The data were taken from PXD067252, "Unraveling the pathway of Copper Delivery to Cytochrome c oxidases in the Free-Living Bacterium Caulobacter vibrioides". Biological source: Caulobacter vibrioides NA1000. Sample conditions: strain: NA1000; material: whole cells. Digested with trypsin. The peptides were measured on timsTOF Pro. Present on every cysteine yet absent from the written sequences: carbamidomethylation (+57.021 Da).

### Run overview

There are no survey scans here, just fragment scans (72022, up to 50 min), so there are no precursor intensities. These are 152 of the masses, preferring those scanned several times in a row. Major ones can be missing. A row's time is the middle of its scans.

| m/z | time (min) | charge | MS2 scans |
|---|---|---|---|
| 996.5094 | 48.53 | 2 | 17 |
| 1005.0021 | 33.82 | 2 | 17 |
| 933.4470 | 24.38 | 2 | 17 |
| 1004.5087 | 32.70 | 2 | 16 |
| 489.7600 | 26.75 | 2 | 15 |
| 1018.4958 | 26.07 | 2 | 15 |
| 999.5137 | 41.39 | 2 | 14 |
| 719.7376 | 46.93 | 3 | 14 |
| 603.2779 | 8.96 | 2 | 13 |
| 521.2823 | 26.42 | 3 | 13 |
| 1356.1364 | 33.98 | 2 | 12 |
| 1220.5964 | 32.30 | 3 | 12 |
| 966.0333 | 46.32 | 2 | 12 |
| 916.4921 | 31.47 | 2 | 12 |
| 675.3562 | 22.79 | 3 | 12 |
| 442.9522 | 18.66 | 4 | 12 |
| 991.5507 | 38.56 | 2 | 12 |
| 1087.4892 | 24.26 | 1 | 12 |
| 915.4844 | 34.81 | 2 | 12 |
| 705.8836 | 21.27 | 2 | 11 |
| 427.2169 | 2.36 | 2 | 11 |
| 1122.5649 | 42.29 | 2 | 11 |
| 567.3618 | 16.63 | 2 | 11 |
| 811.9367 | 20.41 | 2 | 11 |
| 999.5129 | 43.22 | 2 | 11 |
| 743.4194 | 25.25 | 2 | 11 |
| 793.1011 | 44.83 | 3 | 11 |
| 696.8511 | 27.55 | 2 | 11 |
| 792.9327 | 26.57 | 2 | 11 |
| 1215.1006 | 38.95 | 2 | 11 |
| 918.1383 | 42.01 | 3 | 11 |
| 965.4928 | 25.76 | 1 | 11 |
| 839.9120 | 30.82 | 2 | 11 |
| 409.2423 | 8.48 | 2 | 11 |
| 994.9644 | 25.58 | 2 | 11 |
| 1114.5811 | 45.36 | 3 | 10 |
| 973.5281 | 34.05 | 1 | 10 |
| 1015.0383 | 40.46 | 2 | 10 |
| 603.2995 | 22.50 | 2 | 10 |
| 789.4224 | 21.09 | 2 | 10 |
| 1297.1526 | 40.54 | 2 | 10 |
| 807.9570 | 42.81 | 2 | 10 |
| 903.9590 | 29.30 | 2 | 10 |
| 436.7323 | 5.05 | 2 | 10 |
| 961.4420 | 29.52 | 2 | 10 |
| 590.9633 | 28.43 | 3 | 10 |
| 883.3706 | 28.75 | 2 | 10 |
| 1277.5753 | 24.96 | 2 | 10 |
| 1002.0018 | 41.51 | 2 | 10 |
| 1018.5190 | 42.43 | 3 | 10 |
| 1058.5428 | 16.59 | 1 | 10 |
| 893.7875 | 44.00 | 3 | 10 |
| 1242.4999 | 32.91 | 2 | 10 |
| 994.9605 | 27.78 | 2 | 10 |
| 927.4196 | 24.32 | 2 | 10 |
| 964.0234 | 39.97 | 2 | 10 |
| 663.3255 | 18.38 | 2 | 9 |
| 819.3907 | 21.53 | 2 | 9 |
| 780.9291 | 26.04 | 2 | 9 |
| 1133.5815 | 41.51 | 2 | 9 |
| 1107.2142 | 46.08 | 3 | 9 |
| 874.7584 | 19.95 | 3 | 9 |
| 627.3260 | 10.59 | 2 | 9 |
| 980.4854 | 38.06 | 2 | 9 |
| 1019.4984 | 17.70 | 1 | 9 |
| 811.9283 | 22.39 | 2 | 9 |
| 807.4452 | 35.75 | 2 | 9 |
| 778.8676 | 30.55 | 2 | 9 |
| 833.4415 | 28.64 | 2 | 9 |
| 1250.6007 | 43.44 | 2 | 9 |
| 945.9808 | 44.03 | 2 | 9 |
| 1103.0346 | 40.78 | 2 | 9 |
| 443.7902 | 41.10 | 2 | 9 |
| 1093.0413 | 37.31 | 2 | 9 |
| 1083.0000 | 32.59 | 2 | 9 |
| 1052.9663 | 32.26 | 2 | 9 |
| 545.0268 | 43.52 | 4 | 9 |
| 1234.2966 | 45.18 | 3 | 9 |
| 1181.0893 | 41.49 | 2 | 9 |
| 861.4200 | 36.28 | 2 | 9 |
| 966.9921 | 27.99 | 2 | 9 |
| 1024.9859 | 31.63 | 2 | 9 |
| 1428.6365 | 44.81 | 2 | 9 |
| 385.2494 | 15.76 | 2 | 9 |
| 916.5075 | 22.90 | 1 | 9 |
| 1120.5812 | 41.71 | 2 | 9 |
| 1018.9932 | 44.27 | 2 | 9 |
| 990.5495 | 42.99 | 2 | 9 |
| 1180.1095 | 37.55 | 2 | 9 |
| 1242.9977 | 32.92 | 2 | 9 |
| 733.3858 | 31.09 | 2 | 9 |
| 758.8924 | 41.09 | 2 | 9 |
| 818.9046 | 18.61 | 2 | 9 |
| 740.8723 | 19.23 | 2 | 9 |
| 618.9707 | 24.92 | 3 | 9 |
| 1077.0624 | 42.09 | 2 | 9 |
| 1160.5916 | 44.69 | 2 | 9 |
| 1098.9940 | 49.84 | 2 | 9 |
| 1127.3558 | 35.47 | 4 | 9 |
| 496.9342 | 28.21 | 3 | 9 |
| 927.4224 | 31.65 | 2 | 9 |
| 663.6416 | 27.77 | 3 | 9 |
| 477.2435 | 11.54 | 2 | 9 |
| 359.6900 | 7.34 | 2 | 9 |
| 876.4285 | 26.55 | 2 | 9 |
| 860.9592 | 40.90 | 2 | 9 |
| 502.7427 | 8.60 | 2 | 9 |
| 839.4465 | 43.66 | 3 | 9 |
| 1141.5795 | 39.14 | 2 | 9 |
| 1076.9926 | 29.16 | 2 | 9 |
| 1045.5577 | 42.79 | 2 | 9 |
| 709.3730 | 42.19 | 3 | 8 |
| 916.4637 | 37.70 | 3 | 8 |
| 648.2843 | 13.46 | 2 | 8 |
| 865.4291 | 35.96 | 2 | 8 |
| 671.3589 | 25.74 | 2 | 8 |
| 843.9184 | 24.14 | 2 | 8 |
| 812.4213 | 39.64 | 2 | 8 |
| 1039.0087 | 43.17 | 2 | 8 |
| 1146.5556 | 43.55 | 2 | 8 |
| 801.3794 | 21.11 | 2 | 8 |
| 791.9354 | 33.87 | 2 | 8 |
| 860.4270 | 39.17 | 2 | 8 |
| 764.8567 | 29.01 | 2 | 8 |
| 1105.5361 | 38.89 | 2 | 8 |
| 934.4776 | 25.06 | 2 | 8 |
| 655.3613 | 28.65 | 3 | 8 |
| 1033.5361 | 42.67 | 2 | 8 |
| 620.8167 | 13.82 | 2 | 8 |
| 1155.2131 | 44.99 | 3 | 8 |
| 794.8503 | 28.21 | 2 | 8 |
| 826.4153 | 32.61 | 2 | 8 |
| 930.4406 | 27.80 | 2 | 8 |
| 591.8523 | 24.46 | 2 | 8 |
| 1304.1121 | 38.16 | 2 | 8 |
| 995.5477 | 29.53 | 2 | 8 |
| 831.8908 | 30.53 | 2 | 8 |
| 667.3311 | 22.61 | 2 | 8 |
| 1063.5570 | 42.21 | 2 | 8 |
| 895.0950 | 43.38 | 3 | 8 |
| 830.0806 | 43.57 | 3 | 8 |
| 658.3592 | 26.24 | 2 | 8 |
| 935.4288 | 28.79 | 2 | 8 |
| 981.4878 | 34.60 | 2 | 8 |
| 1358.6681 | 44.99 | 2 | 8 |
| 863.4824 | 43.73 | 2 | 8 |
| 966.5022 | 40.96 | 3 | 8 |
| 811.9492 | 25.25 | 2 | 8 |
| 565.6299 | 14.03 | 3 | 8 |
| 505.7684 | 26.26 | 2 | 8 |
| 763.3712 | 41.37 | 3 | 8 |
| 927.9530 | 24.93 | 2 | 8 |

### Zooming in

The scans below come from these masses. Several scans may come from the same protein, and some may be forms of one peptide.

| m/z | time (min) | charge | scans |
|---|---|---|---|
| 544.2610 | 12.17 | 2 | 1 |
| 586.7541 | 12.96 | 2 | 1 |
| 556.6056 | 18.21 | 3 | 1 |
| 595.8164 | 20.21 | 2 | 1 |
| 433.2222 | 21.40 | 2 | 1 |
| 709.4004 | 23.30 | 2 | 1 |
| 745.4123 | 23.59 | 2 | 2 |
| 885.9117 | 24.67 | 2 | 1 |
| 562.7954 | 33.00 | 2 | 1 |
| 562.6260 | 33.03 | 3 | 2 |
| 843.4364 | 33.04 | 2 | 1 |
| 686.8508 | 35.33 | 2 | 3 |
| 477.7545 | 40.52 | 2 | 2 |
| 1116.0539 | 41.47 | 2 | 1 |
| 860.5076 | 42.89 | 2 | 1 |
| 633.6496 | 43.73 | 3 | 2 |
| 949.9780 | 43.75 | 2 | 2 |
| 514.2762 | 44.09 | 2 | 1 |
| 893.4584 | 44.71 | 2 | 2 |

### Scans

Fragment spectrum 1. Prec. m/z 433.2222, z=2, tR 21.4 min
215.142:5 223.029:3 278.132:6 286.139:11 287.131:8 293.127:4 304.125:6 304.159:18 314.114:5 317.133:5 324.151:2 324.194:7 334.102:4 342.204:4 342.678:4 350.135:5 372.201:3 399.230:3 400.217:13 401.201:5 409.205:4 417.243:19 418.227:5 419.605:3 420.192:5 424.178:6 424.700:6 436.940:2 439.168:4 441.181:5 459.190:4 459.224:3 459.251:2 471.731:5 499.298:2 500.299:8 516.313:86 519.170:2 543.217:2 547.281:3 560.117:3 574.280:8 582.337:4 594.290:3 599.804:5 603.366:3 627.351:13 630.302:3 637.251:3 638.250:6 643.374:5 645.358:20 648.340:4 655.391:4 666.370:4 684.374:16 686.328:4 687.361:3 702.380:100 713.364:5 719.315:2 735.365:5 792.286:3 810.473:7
Rank 1: YGEVLER
P(correct): 99%
From: Probable ATP-binding protein YbiT (CCNA_01050, A0A0H3C5C8)
Peak labels:
702.380 → y6
516.313 → y4
645.358 → y5
417.243 → y3
304.159 → y2
684.374 → y6-H2O
627.351 → y5-H2O
400.217 → y3-NH3
286.139 → int. GEV
287.131 → y2-NH3
324.194 → int. EVL-H2O
350.135 → b3
342.204 → int. EVL
399.230 → y3-H2O

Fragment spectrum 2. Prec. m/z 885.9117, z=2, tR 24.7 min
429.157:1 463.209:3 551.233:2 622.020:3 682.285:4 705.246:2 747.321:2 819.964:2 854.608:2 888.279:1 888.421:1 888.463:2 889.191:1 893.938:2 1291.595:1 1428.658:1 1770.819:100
Rank 1: ARDHSDGLQQMVEER
P(correct): 60%
From: Photosensory histidine protein kinase LovK (lovK, A0A0H3C379), if the peptide is right
Peak labels:
1770.819 → prec
682.285 → b6
463.209 → b4-NH3
1428.658 → y12
1291.595 → y11

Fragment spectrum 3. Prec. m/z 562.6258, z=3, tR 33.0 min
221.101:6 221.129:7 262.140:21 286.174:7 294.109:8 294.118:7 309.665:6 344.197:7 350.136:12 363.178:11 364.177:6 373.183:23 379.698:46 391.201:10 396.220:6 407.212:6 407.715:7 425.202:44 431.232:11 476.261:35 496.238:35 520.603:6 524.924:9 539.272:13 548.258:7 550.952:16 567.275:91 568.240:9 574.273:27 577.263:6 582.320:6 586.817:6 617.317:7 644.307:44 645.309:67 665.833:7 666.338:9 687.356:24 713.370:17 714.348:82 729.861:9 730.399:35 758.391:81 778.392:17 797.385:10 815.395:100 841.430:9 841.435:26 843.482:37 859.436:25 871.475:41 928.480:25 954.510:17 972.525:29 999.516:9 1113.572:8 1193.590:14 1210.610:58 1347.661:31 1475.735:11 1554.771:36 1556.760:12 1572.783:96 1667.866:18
Rank 1: LPQHPNALTFAAYDK
P(correct): 99%
From: L-serine dehydratase (CCNA_03206, A0A0H3CB11)
Peak labels:
815.395 → y7
1572.783 → y14
567.275 → y5
714.348 → y6
758.391 → b7
645.309 → int. PQHPNA
1210.610 → y11
379.698 → b7^2
425.202 → y3
871.475 → b8
843.482 → a8
1554.771 → y14-H2O
730.399 → a7
496.238 → y4
476.261 → b4
1347.661 → y12
972.525 → b9
574.273 → int. PQHPN
928.480 → y8
687.356 → b6
262.140 → y2
778.392 → y14-NH3^2
954.510 → b9-H2O
1193.590 → y11-NH3
350.136 → int. AYD
1475.735 → y13
363.178 → int. PQH
797.385 → y7-H2O
729.861 → y13-NH3^2
666.338 → y12-NH3^2+i
999.516 → y9
1113.572 → y10
286.174 → int. ALT
665.833 → y12-NH3^2
586.817 → b11-H2O^2

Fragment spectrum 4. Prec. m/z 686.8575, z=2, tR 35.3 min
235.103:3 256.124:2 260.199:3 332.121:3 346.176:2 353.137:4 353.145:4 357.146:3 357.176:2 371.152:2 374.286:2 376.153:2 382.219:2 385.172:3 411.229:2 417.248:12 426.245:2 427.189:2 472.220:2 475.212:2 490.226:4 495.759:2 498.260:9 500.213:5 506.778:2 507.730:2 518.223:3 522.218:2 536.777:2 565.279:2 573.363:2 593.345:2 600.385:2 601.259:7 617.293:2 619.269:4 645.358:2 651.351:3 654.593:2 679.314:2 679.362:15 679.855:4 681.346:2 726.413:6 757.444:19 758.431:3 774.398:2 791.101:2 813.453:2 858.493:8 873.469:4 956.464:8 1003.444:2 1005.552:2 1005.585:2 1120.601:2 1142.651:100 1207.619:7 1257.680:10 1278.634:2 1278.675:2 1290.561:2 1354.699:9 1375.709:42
Rank 1: DDIRVELDLER
P(correct): 99%
From: Photosensory histidine protein kinase LovK (lovK, A0A0H3C379)
Peak labels:
1142.651 → y9
417.248 → y3
1257.680 → y10
956.464 → b8
873.469 → y7
645.358 → y5
506.778 → y8-NH3^2
774.398 → y6

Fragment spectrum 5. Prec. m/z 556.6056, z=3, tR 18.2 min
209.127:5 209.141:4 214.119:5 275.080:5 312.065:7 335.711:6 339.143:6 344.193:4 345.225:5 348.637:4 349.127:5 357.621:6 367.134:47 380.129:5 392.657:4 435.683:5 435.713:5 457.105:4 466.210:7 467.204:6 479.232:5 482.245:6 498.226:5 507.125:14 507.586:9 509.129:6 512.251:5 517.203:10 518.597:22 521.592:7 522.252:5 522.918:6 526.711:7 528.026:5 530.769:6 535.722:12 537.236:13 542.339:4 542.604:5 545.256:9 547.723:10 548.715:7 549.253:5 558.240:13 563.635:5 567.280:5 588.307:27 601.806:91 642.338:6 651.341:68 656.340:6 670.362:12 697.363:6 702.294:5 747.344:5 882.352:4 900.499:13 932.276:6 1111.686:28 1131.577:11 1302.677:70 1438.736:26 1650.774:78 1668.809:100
Rank 1: DNHVAACGGVGEAVRR
P(correct): 99%
From: Probable nicotinate-nucleotide pyrophosphorylase [carboxylating] (CCNA_03009, A0A0H3CB69)
Peak labels:
601.806 → y12^2
651.341 → y13^2
367.134 → b3
1438.736 → y14
537.236 → b5
900.499 → y9
670.362 → y6-NH3
1131.577 → y11
466.210 → b4
530.769 → y10^2
339.143 → a3
642.338 → y13-H2O^2
522.252 → y10-NH3^2
349.127 → b3-H2O
214.119 → int. GGV
747.344 → b15^2
275.080 → int. CGG
882.352 → b9
344.193 → y6^2

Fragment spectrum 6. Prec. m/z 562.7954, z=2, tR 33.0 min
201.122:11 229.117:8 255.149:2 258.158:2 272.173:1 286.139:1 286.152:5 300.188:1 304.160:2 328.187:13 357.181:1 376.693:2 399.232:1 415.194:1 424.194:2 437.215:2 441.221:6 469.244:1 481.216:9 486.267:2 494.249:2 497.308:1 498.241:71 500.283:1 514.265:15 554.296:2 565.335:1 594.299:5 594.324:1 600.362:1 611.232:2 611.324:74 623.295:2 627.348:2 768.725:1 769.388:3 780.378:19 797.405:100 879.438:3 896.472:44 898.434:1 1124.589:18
Rank 1: DIVWLGHER
P(correct): 99%
From: L-serine dehydratase (CCNA_03206, A0A0H3CB11)
Peak labels:
797.405 → y6
611.324 → y5
498.241 → y4
896.472 → y7
780.378 → y6-NH3
1124.589 → prec
514.265 → b4
328.187 → b3
201.122 → a2
481.216 → y4-NH3
229.117 → b2
441.221 → y3
594.299 → y5-NH3
286.152 → y2-H2O
879.438 → y7-NH3
304.160 → y2
494.249 → int. WLGH
486.267 → a4
437.215 → int. LGHE
424.194 → y3-NH3
627.348 → b5
300.188 → a3

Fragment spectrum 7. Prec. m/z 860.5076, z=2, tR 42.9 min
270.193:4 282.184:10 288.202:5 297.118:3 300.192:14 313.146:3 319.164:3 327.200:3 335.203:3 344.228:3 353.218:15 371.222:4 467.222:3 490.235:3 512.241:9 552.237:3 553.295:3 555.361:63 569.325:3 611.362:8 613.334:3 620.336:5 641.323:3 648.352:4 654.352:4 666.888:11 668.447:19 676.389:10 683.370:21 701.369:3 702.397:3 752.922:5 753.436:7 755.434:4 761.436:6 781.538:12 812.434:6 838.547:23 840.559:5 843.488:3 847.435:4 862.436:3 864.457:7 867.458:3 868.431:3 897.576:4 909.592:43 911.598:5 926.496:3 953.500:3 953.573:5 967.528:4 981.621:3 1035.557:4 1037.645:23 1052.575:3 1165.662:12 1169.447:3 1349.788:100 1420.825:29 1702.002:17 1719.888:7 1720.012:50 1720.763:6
Rank 1: VVTAPTNGAAGLIPAVLR
P(correct): 99%
From: L-serine dehydratase (CCNA_03206, A0A0H3CB11)
Peak labels:
1349.788 → y14
555.361 → y5
1720.012 → prec
909.592 → y9
1420.825 → y15
838.547 → y8
1037.645 → y11
683.370 → b7
668.447 → y6
353.218 → b4-H2O
300.192 → b3
781.538 → y7
1165.662 → b13
666.888 → y14-NH3^2
282.184 → b3-H2O
864.457 → b10-H2O
761.436 → y16^2
288.202 → y2
752.922 → y16-NH3^2
1035.557 → b12-NH3
270.193 → y2-H2O
371.222 → b4
569.325 → b6
702.397 → y15-NH3^2
1052.575 → b12

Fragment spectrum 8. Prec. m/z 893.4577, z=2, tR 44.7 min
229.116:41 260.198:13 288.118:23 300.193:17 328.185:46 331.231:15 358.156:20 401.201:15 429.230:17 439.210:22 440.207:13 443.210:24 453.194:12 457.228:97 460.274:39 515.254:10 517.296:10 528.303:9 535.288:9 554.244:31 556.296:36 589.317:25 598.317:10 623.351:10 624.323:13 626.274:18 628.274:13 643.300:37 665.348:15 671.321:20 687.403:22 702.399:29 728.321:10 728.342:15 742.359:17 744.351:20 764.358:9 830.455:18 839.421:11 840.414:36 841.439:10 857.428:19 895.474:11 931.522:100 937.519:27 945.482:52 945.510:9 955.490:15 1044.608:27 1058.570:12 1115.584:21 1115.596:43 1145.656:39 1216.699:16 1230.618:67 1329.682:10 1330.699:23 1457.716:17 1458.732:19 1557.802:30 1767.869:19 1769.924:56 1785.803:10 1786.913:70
Rank 1: VEVEVDGLDQLEEALK
P(correct): 99%
From: Probable nicotinate-nucleotide pyrophosphorylase [carboxylating] (CCNA_03009, A0A0H3CB69)
Peak labels:
457.228 → b4
1230.618 → y11
945.482 → y8
328.185 → b3
1115.596 → y10
229.116 → b2
460.274 → y4
556.296 → b5
1557.802 → y14
702.399 → y6
589.317 → y5
443.210 → int. VEVD
671.321 → b6
1458.732 → y13
830.455 → y7
300.193 → a3
429.230 → a4
331.231 → y3
728.342 → b7
665.348 → y12^2
260.198 → y2
1058.570 → y9
841.439 → b8
1329.682 → y12
528.303 → a5

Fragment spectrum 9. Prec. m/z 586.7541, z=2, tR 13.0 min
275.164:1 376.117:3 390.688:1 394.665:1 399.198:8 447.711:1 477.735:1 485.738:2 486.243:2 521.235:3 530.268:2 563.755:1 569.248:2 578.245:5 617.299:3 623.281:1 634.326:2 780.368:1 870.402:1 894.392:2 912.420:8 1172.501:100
Rank 1: MEDYSESRR
P(correct): 99%
From: Photosensory histidine protein kinase LovK (lovK, A0A0H3C379)
Peak labels:
1172.501 → prec
399.198 → y6^2
912.420 → y7
578.245 → prec-NH3^2
376.117 → b3
617.299 → y5-NH3
521.235 → y8^2
530.268 → y4-NH3
634.326 → y5
390.688 → y6-NH3^2
447.711 → y7-H2O^2
780.368 → y6-NH3

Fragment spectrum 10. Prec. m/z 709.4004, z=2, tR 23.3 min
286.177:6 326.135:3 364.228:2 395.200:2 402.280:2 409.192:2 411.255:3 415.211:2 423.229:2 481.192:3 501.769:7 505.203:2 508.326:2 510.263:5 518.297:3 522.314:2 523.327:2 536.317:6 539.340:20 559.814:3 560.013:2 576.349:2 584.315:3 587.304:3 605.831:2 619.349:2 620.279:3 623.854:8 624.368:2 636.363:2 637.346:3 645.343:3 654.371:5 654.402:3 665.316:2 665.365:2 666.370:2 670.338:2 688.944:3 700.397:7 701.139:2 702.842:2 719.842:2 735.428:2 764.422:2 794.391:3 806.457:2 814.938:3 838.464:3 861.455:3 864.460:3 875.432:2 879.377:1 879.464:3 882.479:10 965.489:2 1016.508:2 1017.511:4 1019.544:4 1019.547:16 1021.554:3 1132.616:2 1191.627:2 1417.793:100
Rank 1: TALLHEVDHRVK
P(correct): 99%
From: Photosensory histidine protein kinase LovK (lovK, A0A0H3C379)
Peak labels:
1417.793 → prec
539.340 → y4
882.479 → y7
501.769 → y8-NH3^2
700.397 → prec-H2O^2
536.317 → b5
286.177 → b3
654.371 → y5
510.263 → y8^2
1019.544 → y8
879.464 → b8
637.346 → y5-NH3
861.455 → b8-H2O
864.460 → y7-H2O
735.428 → y6-H2O
409.192 → int. DHR
764.422 → b7
1132.616 → y9
522.314 → y4-NH3
636.363 → y5-H2O
402.280 → y3
665.365 → b6
1016.508 → b9
508.326 → a5

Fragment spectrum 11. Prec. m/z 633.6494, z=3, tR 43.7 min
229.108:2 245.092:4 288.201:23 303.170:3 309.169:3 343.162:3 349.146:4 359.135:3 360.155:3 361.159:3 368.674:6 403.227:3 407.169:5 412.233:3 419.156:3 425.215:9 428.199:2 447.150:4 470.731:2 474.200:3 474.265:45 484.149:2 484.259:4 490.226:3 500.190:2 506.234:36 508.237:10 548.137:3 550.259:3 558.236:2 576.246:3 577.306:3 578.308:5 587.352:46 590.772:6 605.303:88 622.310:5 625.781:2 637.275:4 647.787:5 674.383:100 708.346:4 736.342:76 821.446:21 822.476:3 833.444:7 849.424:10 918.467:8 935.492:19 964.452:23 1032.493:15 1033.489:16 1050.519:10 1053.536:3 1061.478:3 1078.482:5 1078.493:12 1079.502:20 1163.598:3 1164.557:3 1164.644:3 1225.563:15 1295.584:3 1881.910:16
Rank 1: HGPDVVMLDNFSLADLR
P(correct): 99%
From: Probable nicotinate-nucleotide pyrophosphorylase [carboxylating] (CCNA_03009, A0A0H3CB69)
Peak labels:
674.383 → y6
605.303 → b6
736.342 → b7
587.352 → y5
474.265 → y4
506.234 → b5
964.452 → b9
288.201 → y2
821.446 → y7
935.492 → y8
1033.489 → y9-NH3
1032.493 → y9-H2O
1225.563 → b11
1078.493 → b10
849.424 → b8
1050.519 → y9
425.215 → b8^2
918.467 → y8-NH3
368.674 → b7^2
647.787 → b12-H2O^2
407.169 → b4
708.346 → a7
349.146 → int. NFS
1163.598 → y10
577.306 → a6
1061.478 → b10-NH3
343.162 → int. LDN
403.227 → y3
1295.584 → b12-NH3
360.155 → int. MLD
490.226 → int. LDNF
474.200 → int. MLDN

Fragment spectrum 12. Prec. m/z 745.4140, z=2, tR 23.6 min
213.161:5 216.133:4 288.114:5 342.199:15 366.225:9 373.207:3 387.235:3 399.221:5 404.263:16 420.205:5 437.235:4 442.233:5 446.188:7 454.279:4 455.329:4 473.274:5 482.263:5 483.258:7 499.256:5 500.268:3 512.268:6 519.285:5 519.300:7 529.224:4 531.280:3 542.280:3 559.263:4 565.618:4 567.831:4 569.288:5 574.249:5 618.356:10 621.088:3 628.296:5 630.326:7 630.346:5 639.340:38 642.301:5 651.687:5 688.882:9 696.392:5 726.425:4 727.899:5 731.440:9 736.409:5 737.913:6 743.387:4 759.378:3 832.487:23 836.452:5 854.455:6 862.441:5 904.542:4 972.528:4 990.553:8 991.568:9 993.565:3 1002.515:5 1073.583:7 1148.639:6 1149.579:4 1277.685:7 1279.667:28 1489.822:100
Rank 1: LVEGTSATIVDTRK
P(correct): 99%
From: Probable nicotinate-nucleotide pyrophosphorylase [carboxylating] (CCNA_03009, A0A0H3CB69)
Peak labels:
1489.822 → prec
639.340 → y12^2
832.487 → y7
404.263 → y3
342.199 → b3
618.356 → y5
688.882 → y13^2
731.440 → y6
990.553 → y9
630.326 → y12-H2O^2
1073.583 → y10-H2O
1277.685 → y12
1148.639 → y11
854.455 → b9-H2O
399.221 → b4
482.263 → b5-H2O
569.288 → b6-H2O
736.409 → prec-H2O^2
519.285 → y4
213.161 → b2
972.528 → y9-H2O
373.207 → int. SATI
387.235 → y3-NH3
500.268 → b5
759.378 → b8

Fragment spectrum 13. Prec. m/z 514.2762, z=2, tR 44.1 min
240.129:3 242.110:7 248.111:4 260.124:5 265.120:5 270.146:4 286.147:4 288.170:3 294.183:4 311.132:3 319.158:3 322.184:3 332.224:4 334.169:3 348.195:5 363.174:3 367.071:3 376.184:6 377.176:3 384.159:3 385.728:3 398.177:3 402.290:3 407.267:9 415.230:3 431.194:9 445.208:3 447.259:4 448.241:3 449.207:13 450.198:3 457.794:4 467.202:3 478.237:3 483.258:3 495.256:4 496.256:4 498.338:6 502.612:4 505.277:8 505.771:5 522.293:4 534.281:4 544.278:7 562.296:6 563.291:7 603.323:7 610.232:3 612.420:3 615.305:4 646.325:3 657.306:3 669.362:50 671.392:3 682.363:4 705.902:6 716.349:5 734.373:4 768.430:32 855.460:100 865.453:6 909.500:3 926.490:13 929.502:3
Rank 1: TASVFDLFK
P(correct): 99%
From: L-serine dehydratase (CCNA_03206, A0A0H3CB11)
Peak labels:
855.460 → y7
669.362 → y5
768.430 → y6
449.207 → int. SVFD
926.490 → y8
407.267 → y3
505.277 → prec-H2O^2
242.110 → b3-H2O
376.184 → int. FDL
716.349 → b7-H2O
505.771 → prec-NH3^2
260.124 → b3
294.183 → y2
734.373 → b7
522.293 → y4

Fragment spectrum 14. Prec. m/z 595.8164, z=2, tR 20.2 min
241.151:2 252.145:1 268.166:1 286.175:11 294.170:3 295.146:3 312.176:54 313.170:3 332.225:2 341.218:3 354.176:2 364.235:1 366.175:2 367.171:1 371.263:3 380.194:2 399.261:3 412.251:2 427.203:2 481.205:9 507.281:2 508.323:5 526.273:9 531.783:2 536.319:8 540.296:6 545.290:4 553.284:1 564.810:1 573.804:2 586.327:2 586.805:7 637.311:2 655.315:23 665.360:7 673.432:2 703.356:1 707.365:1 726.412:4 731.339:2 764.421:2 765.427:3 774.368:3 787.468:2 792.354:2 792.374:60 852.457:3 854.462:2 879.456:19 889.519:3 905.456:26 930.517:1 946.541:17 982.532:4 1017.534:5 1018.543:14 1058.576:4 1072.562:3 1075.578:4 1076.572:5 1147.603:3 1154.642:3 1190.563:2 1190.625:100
Relative to scan 10, the neutral mass is about 227.17 Da lighter. The peaks in common include scan 10's b3, b5, b6, b7 and b8. Shifted by that mass: scan 10's y4 to 312.176 (y2 here), y5 to 427.203 (y3 here), y7 to 655.315 (y5 here), y8 to 792.374 (y6 here), y9 to 905.456 (y7 here).
Rank 1: TALLHEVDHR
P(correct): 99%
From: Photosensory histidine protein kinase LovK (lovK, A0A0H3C379)
Peak labels:
1190.625 → prec
792.374 → y6
312.176 → y2
905.456 → y7
655.315 → y5
879.456 → b8
1018.543 → y8
286.175 → b3
526.273 → y4
481.205 → int. HEVD
536.319 → b5
665.360 → b6
586.805 → prec-H2O^2
508.323 → a5
545.290 → y9^2
399.261 → b4
295.146 → y2-NH3
774.368 → y6-H2O
1072.562 → y9-NH3
371.263 → a4
427.203 → y3
366.175 → int. HEV
637.311 → y5-H2O
764.421 → b7
380.194 → int. LHE
364.235 → int. LLH
268.166 → b3-H2O

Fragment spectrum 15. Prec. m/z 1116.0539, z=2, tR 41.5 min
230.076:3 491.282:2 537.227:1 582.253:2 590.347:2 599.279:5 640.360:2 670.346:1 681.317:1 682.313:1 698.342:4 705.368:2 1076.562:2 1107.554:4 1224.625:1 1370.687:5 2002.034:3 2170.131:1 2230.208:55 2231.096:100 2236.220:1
Rank 1: NDAGQLVYFFGSQVDVTDKK
P(correct): 90%
From: Photosensory histidine protein kinase LovK (lovK, A0A0H3C379)
Peak labels:
2231.096 → prec
599.279 → b6
1370.687 → y12
1107.554 → prec-NH3^2
698.342 → b7
2002.034 → y18
230.076 → b2
590.347 → y5
491.282 → y4
1076.562 → y10
705.368 → y6
582.253 → b6-NH3
670.346 → a7
681.317 → b7-NH3

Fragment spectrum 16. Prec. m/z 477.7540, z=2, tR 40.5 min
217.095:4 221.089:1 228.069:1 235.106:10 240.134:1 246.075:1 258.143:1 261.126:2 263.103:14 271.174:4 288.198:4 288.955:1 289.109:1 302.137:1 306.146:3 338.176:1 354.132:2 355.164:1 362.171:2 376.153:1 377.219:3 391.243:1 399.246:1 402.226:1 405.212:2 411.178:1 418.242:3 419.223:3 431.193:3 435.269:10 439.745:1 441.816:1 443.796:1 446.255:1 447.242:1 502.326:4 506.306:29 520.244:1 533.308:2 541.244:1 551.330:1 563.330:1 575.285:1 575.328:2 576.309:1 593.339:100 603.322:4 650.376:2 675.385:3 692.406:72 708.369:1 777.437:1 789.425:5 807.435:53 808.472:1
Rank 1: FDVSAFIR
P(correct): 99%
From: Photosensory histidine protein kinase LovK (lovK, A0A0H3C379)
Peak labels:
593.339 → y5
692.406 → y6
807.435 → y7
506.306 → y4
263.103 → b2
435.269 → y3
235.106 → a2
789.425 → y7-H2O
288.198 → y2
271.174 → y2-NH3
418.242 → y3-NH3
306.146 → int. SAF
675.385 → y6-NH3
431.193 → b4-H2O
362.171 → b3
575.328 → y5-H2O
405.212 → int. VSAF
520.244 → b5
576.309 → y5-NH3
258.143 → int. VSA
240.134 → int. VSA-H2O

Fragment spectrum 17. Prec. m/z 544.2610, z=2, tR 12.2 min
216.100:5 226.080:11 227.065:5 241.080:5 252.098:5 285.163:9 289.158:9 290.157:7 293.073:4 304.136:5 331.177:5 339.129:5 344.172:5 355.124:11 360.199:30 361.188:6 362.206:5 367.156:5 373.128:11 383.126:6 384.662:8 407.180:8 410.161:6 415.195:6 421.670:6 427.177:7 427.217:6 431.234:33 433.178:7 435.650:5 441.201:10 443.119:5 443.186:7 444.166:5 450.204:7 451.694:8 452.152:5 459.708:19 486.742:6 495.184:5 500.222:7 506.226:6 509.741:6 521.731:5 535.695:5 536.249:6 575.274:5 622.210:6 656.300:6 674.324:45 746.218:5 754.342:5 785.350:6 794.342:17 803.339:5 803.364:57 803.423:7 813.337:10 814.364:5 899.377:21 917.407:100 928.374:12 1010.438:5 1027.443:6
Rank 1: AVNEENAAGGR
P(correct): 99%
From: L-serine dehydratase (CCNA_03206, A0A0H3CB11)
Peak labels:
917.407 → y9
803.364 → y8
674.324 → y7
431.234 → y5
360.199 → y4
289.158 → y3
450.204 → y9-H2O^2
500.222 → y10-NH3^2
785.350 → y8-H2O

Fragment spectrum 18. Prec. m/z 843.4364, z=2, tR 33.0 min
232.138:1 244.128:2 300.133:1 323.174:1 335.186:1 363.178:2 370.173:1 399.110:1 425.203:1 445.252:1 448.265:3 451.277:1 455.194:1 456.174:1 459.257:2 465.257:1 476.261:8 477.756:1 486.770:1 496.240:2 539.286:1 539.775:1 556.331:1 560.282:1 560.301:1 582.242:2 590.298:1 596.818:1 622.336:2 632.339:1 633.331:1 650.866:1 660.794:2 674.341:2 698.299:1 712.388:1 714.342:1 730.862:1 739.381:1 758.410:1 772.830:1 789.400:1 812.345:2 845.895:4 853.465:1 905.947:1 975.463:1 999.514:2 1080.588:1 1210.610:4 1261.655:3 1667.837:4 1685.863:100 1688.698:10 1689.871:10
Same neutral mass as scan 3, in a different charge state and at about the same time. Recurring here: that scan's b4, y3, y4, y6, y9 and y11.
Rank 1: LPQHPNALTFAAYDK
P(correct): 99%
From: L-serine dehydratase (CCNA_03206, A0A0H3CB11)
Peak labels:
1685.863 → prec
476.261 → b4
1210.610 → y11
448.265 → a4
496.240 → y4
244.128 → y2-H2O
622.336 → b12-H2O^2
999.514 → y9
674.341 → y12^2
486.770 → b9^2
560.301 → b10^2
714.342 → y6
853.465 → b8-H2O
425.203 → y3

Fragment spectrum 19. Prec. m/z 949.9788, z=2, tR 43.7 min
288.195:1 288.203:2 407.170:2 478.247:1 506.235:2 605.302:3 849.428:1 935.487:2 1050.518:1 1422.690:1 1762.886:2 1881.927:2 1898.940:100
Same neutral mass as scan 11, in a different charge state and at about the same time. Recurring here: scan 11's b4, b5, b6, b8, y2, y8 and y9.
Rank 1: HGPDVVMLDNFSLADLR
P(correct): 90%
From: Probable nicotinate-nucleotide pyrophosphorylase [carboxylating] (CCNA_03009, A0A0H3CB69)
Peak labels:
1898.940 → prec
605.302 → b6
407.170 → b4
506.235 → b5
288.203 → y2
935.487 → y8
1050.518 → y9
849.428 → b8

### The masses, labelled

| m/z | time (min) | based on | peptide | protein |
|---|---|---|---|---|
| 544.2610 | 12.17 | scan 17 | AVNEENAAGGR | L-serine dehydratase (A0A0H3CB11) |
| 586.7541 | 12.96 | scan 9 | MEDYSESRR | lovK |
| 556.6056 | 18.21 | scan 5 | DNHVAACGGVGEAVRR | Probable nicotinate-nucleotide pyrophosphorylase [carboxylating] (A0A0H3CB69) |
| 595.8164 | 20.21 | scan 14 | TALLHEVDHR | lovK |
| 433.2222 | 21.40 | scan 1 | YGEVLER | Probable ATP-binding protein YbiT (A0A0H3C5C8) |
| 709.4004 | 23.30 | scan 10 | TALLHEVDHRVK | lovK |
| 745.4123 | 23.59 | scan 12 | LVEGTSATIVDTRK | Probable nicotinate-nucleotide pyrophosphorylase [carboxylating] (A0A0H3CB69) |
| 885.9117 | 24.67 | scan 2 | ARDHSDGLQQMVEER (uncertain) | lovK, if the peptide is right |
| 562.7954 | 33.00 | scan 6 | DIVWLGHER | L-serine dehydratase (A0A0H3CB11) |
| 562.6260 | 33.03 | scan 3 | LPQHPNALTFAAYDK | L-serine dehydratase (A0A0H3CB11) |
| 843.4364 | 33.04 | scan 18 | LPQHPNALTFAAYDK | L-serine dehydratase (A0A0H3CB11) |
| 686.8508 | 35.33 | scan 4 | DDIRVELDLER | lovK |
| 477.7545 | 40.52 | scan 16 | FDVSAFIR | lovK |
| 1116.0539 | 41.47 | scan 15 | NDAGQLVYFFGSQVDVTDKK | lovK |
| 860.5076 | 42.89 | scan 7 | VVTAPTNGAAGLIPAVLR | L-serine dehydratase (A0A0H3CB11) |
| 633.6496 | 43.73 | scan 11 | HGPDVVMLDNFSLADLR | Probable nicotinate-nucleotide pyrophosphorylase [carboxylating] (A0A0H3CB69) |
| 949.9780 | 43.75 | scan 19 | HGPDVVMLDNFSLADLR | Probable nicotinate-nucleotide pyrophosphorylase [carboxylating] (A0A0H3CB69) |
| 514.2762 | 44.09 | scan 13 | TASVFDLFK | L-serine dehydratase (A0A0H3CB11) |
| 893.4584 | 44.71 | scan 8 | VEVEVDGLDQLEEALK | Probable nicotinate-nucleotide pyrophosphorylase [carboxylating] (A0A0H3CB69) |

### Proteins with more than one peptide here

- Scans 3, 6, 7, 13, 17 and 18: 5 peptides of L-serine dehydratase (CCNA_03206, A0A0H3CB11). These scans cover residues 2-10, 112-135 and 275-303 of its 462 residues.
- Scans 4, 9, 10, 14, 15 and 16: 6 peptides of Photosensory histidine protein kinase LovK (lovK, A0A0H3C379). These scans cover residues 1-9, 121-140, 172-183, 235-242 and 255-265 of its 368 residues. Scan 2 may belong here too.
- Scans 5, 8, 11, 12 and 19: 4 peptides of Probable nicotinate-nucleotide pyrophosphorylase [carboxylating] (CCNA_03009, A0A0H3CB69). These scans cover residues 125-138, 171-186 and 197-229 of its 282 residues.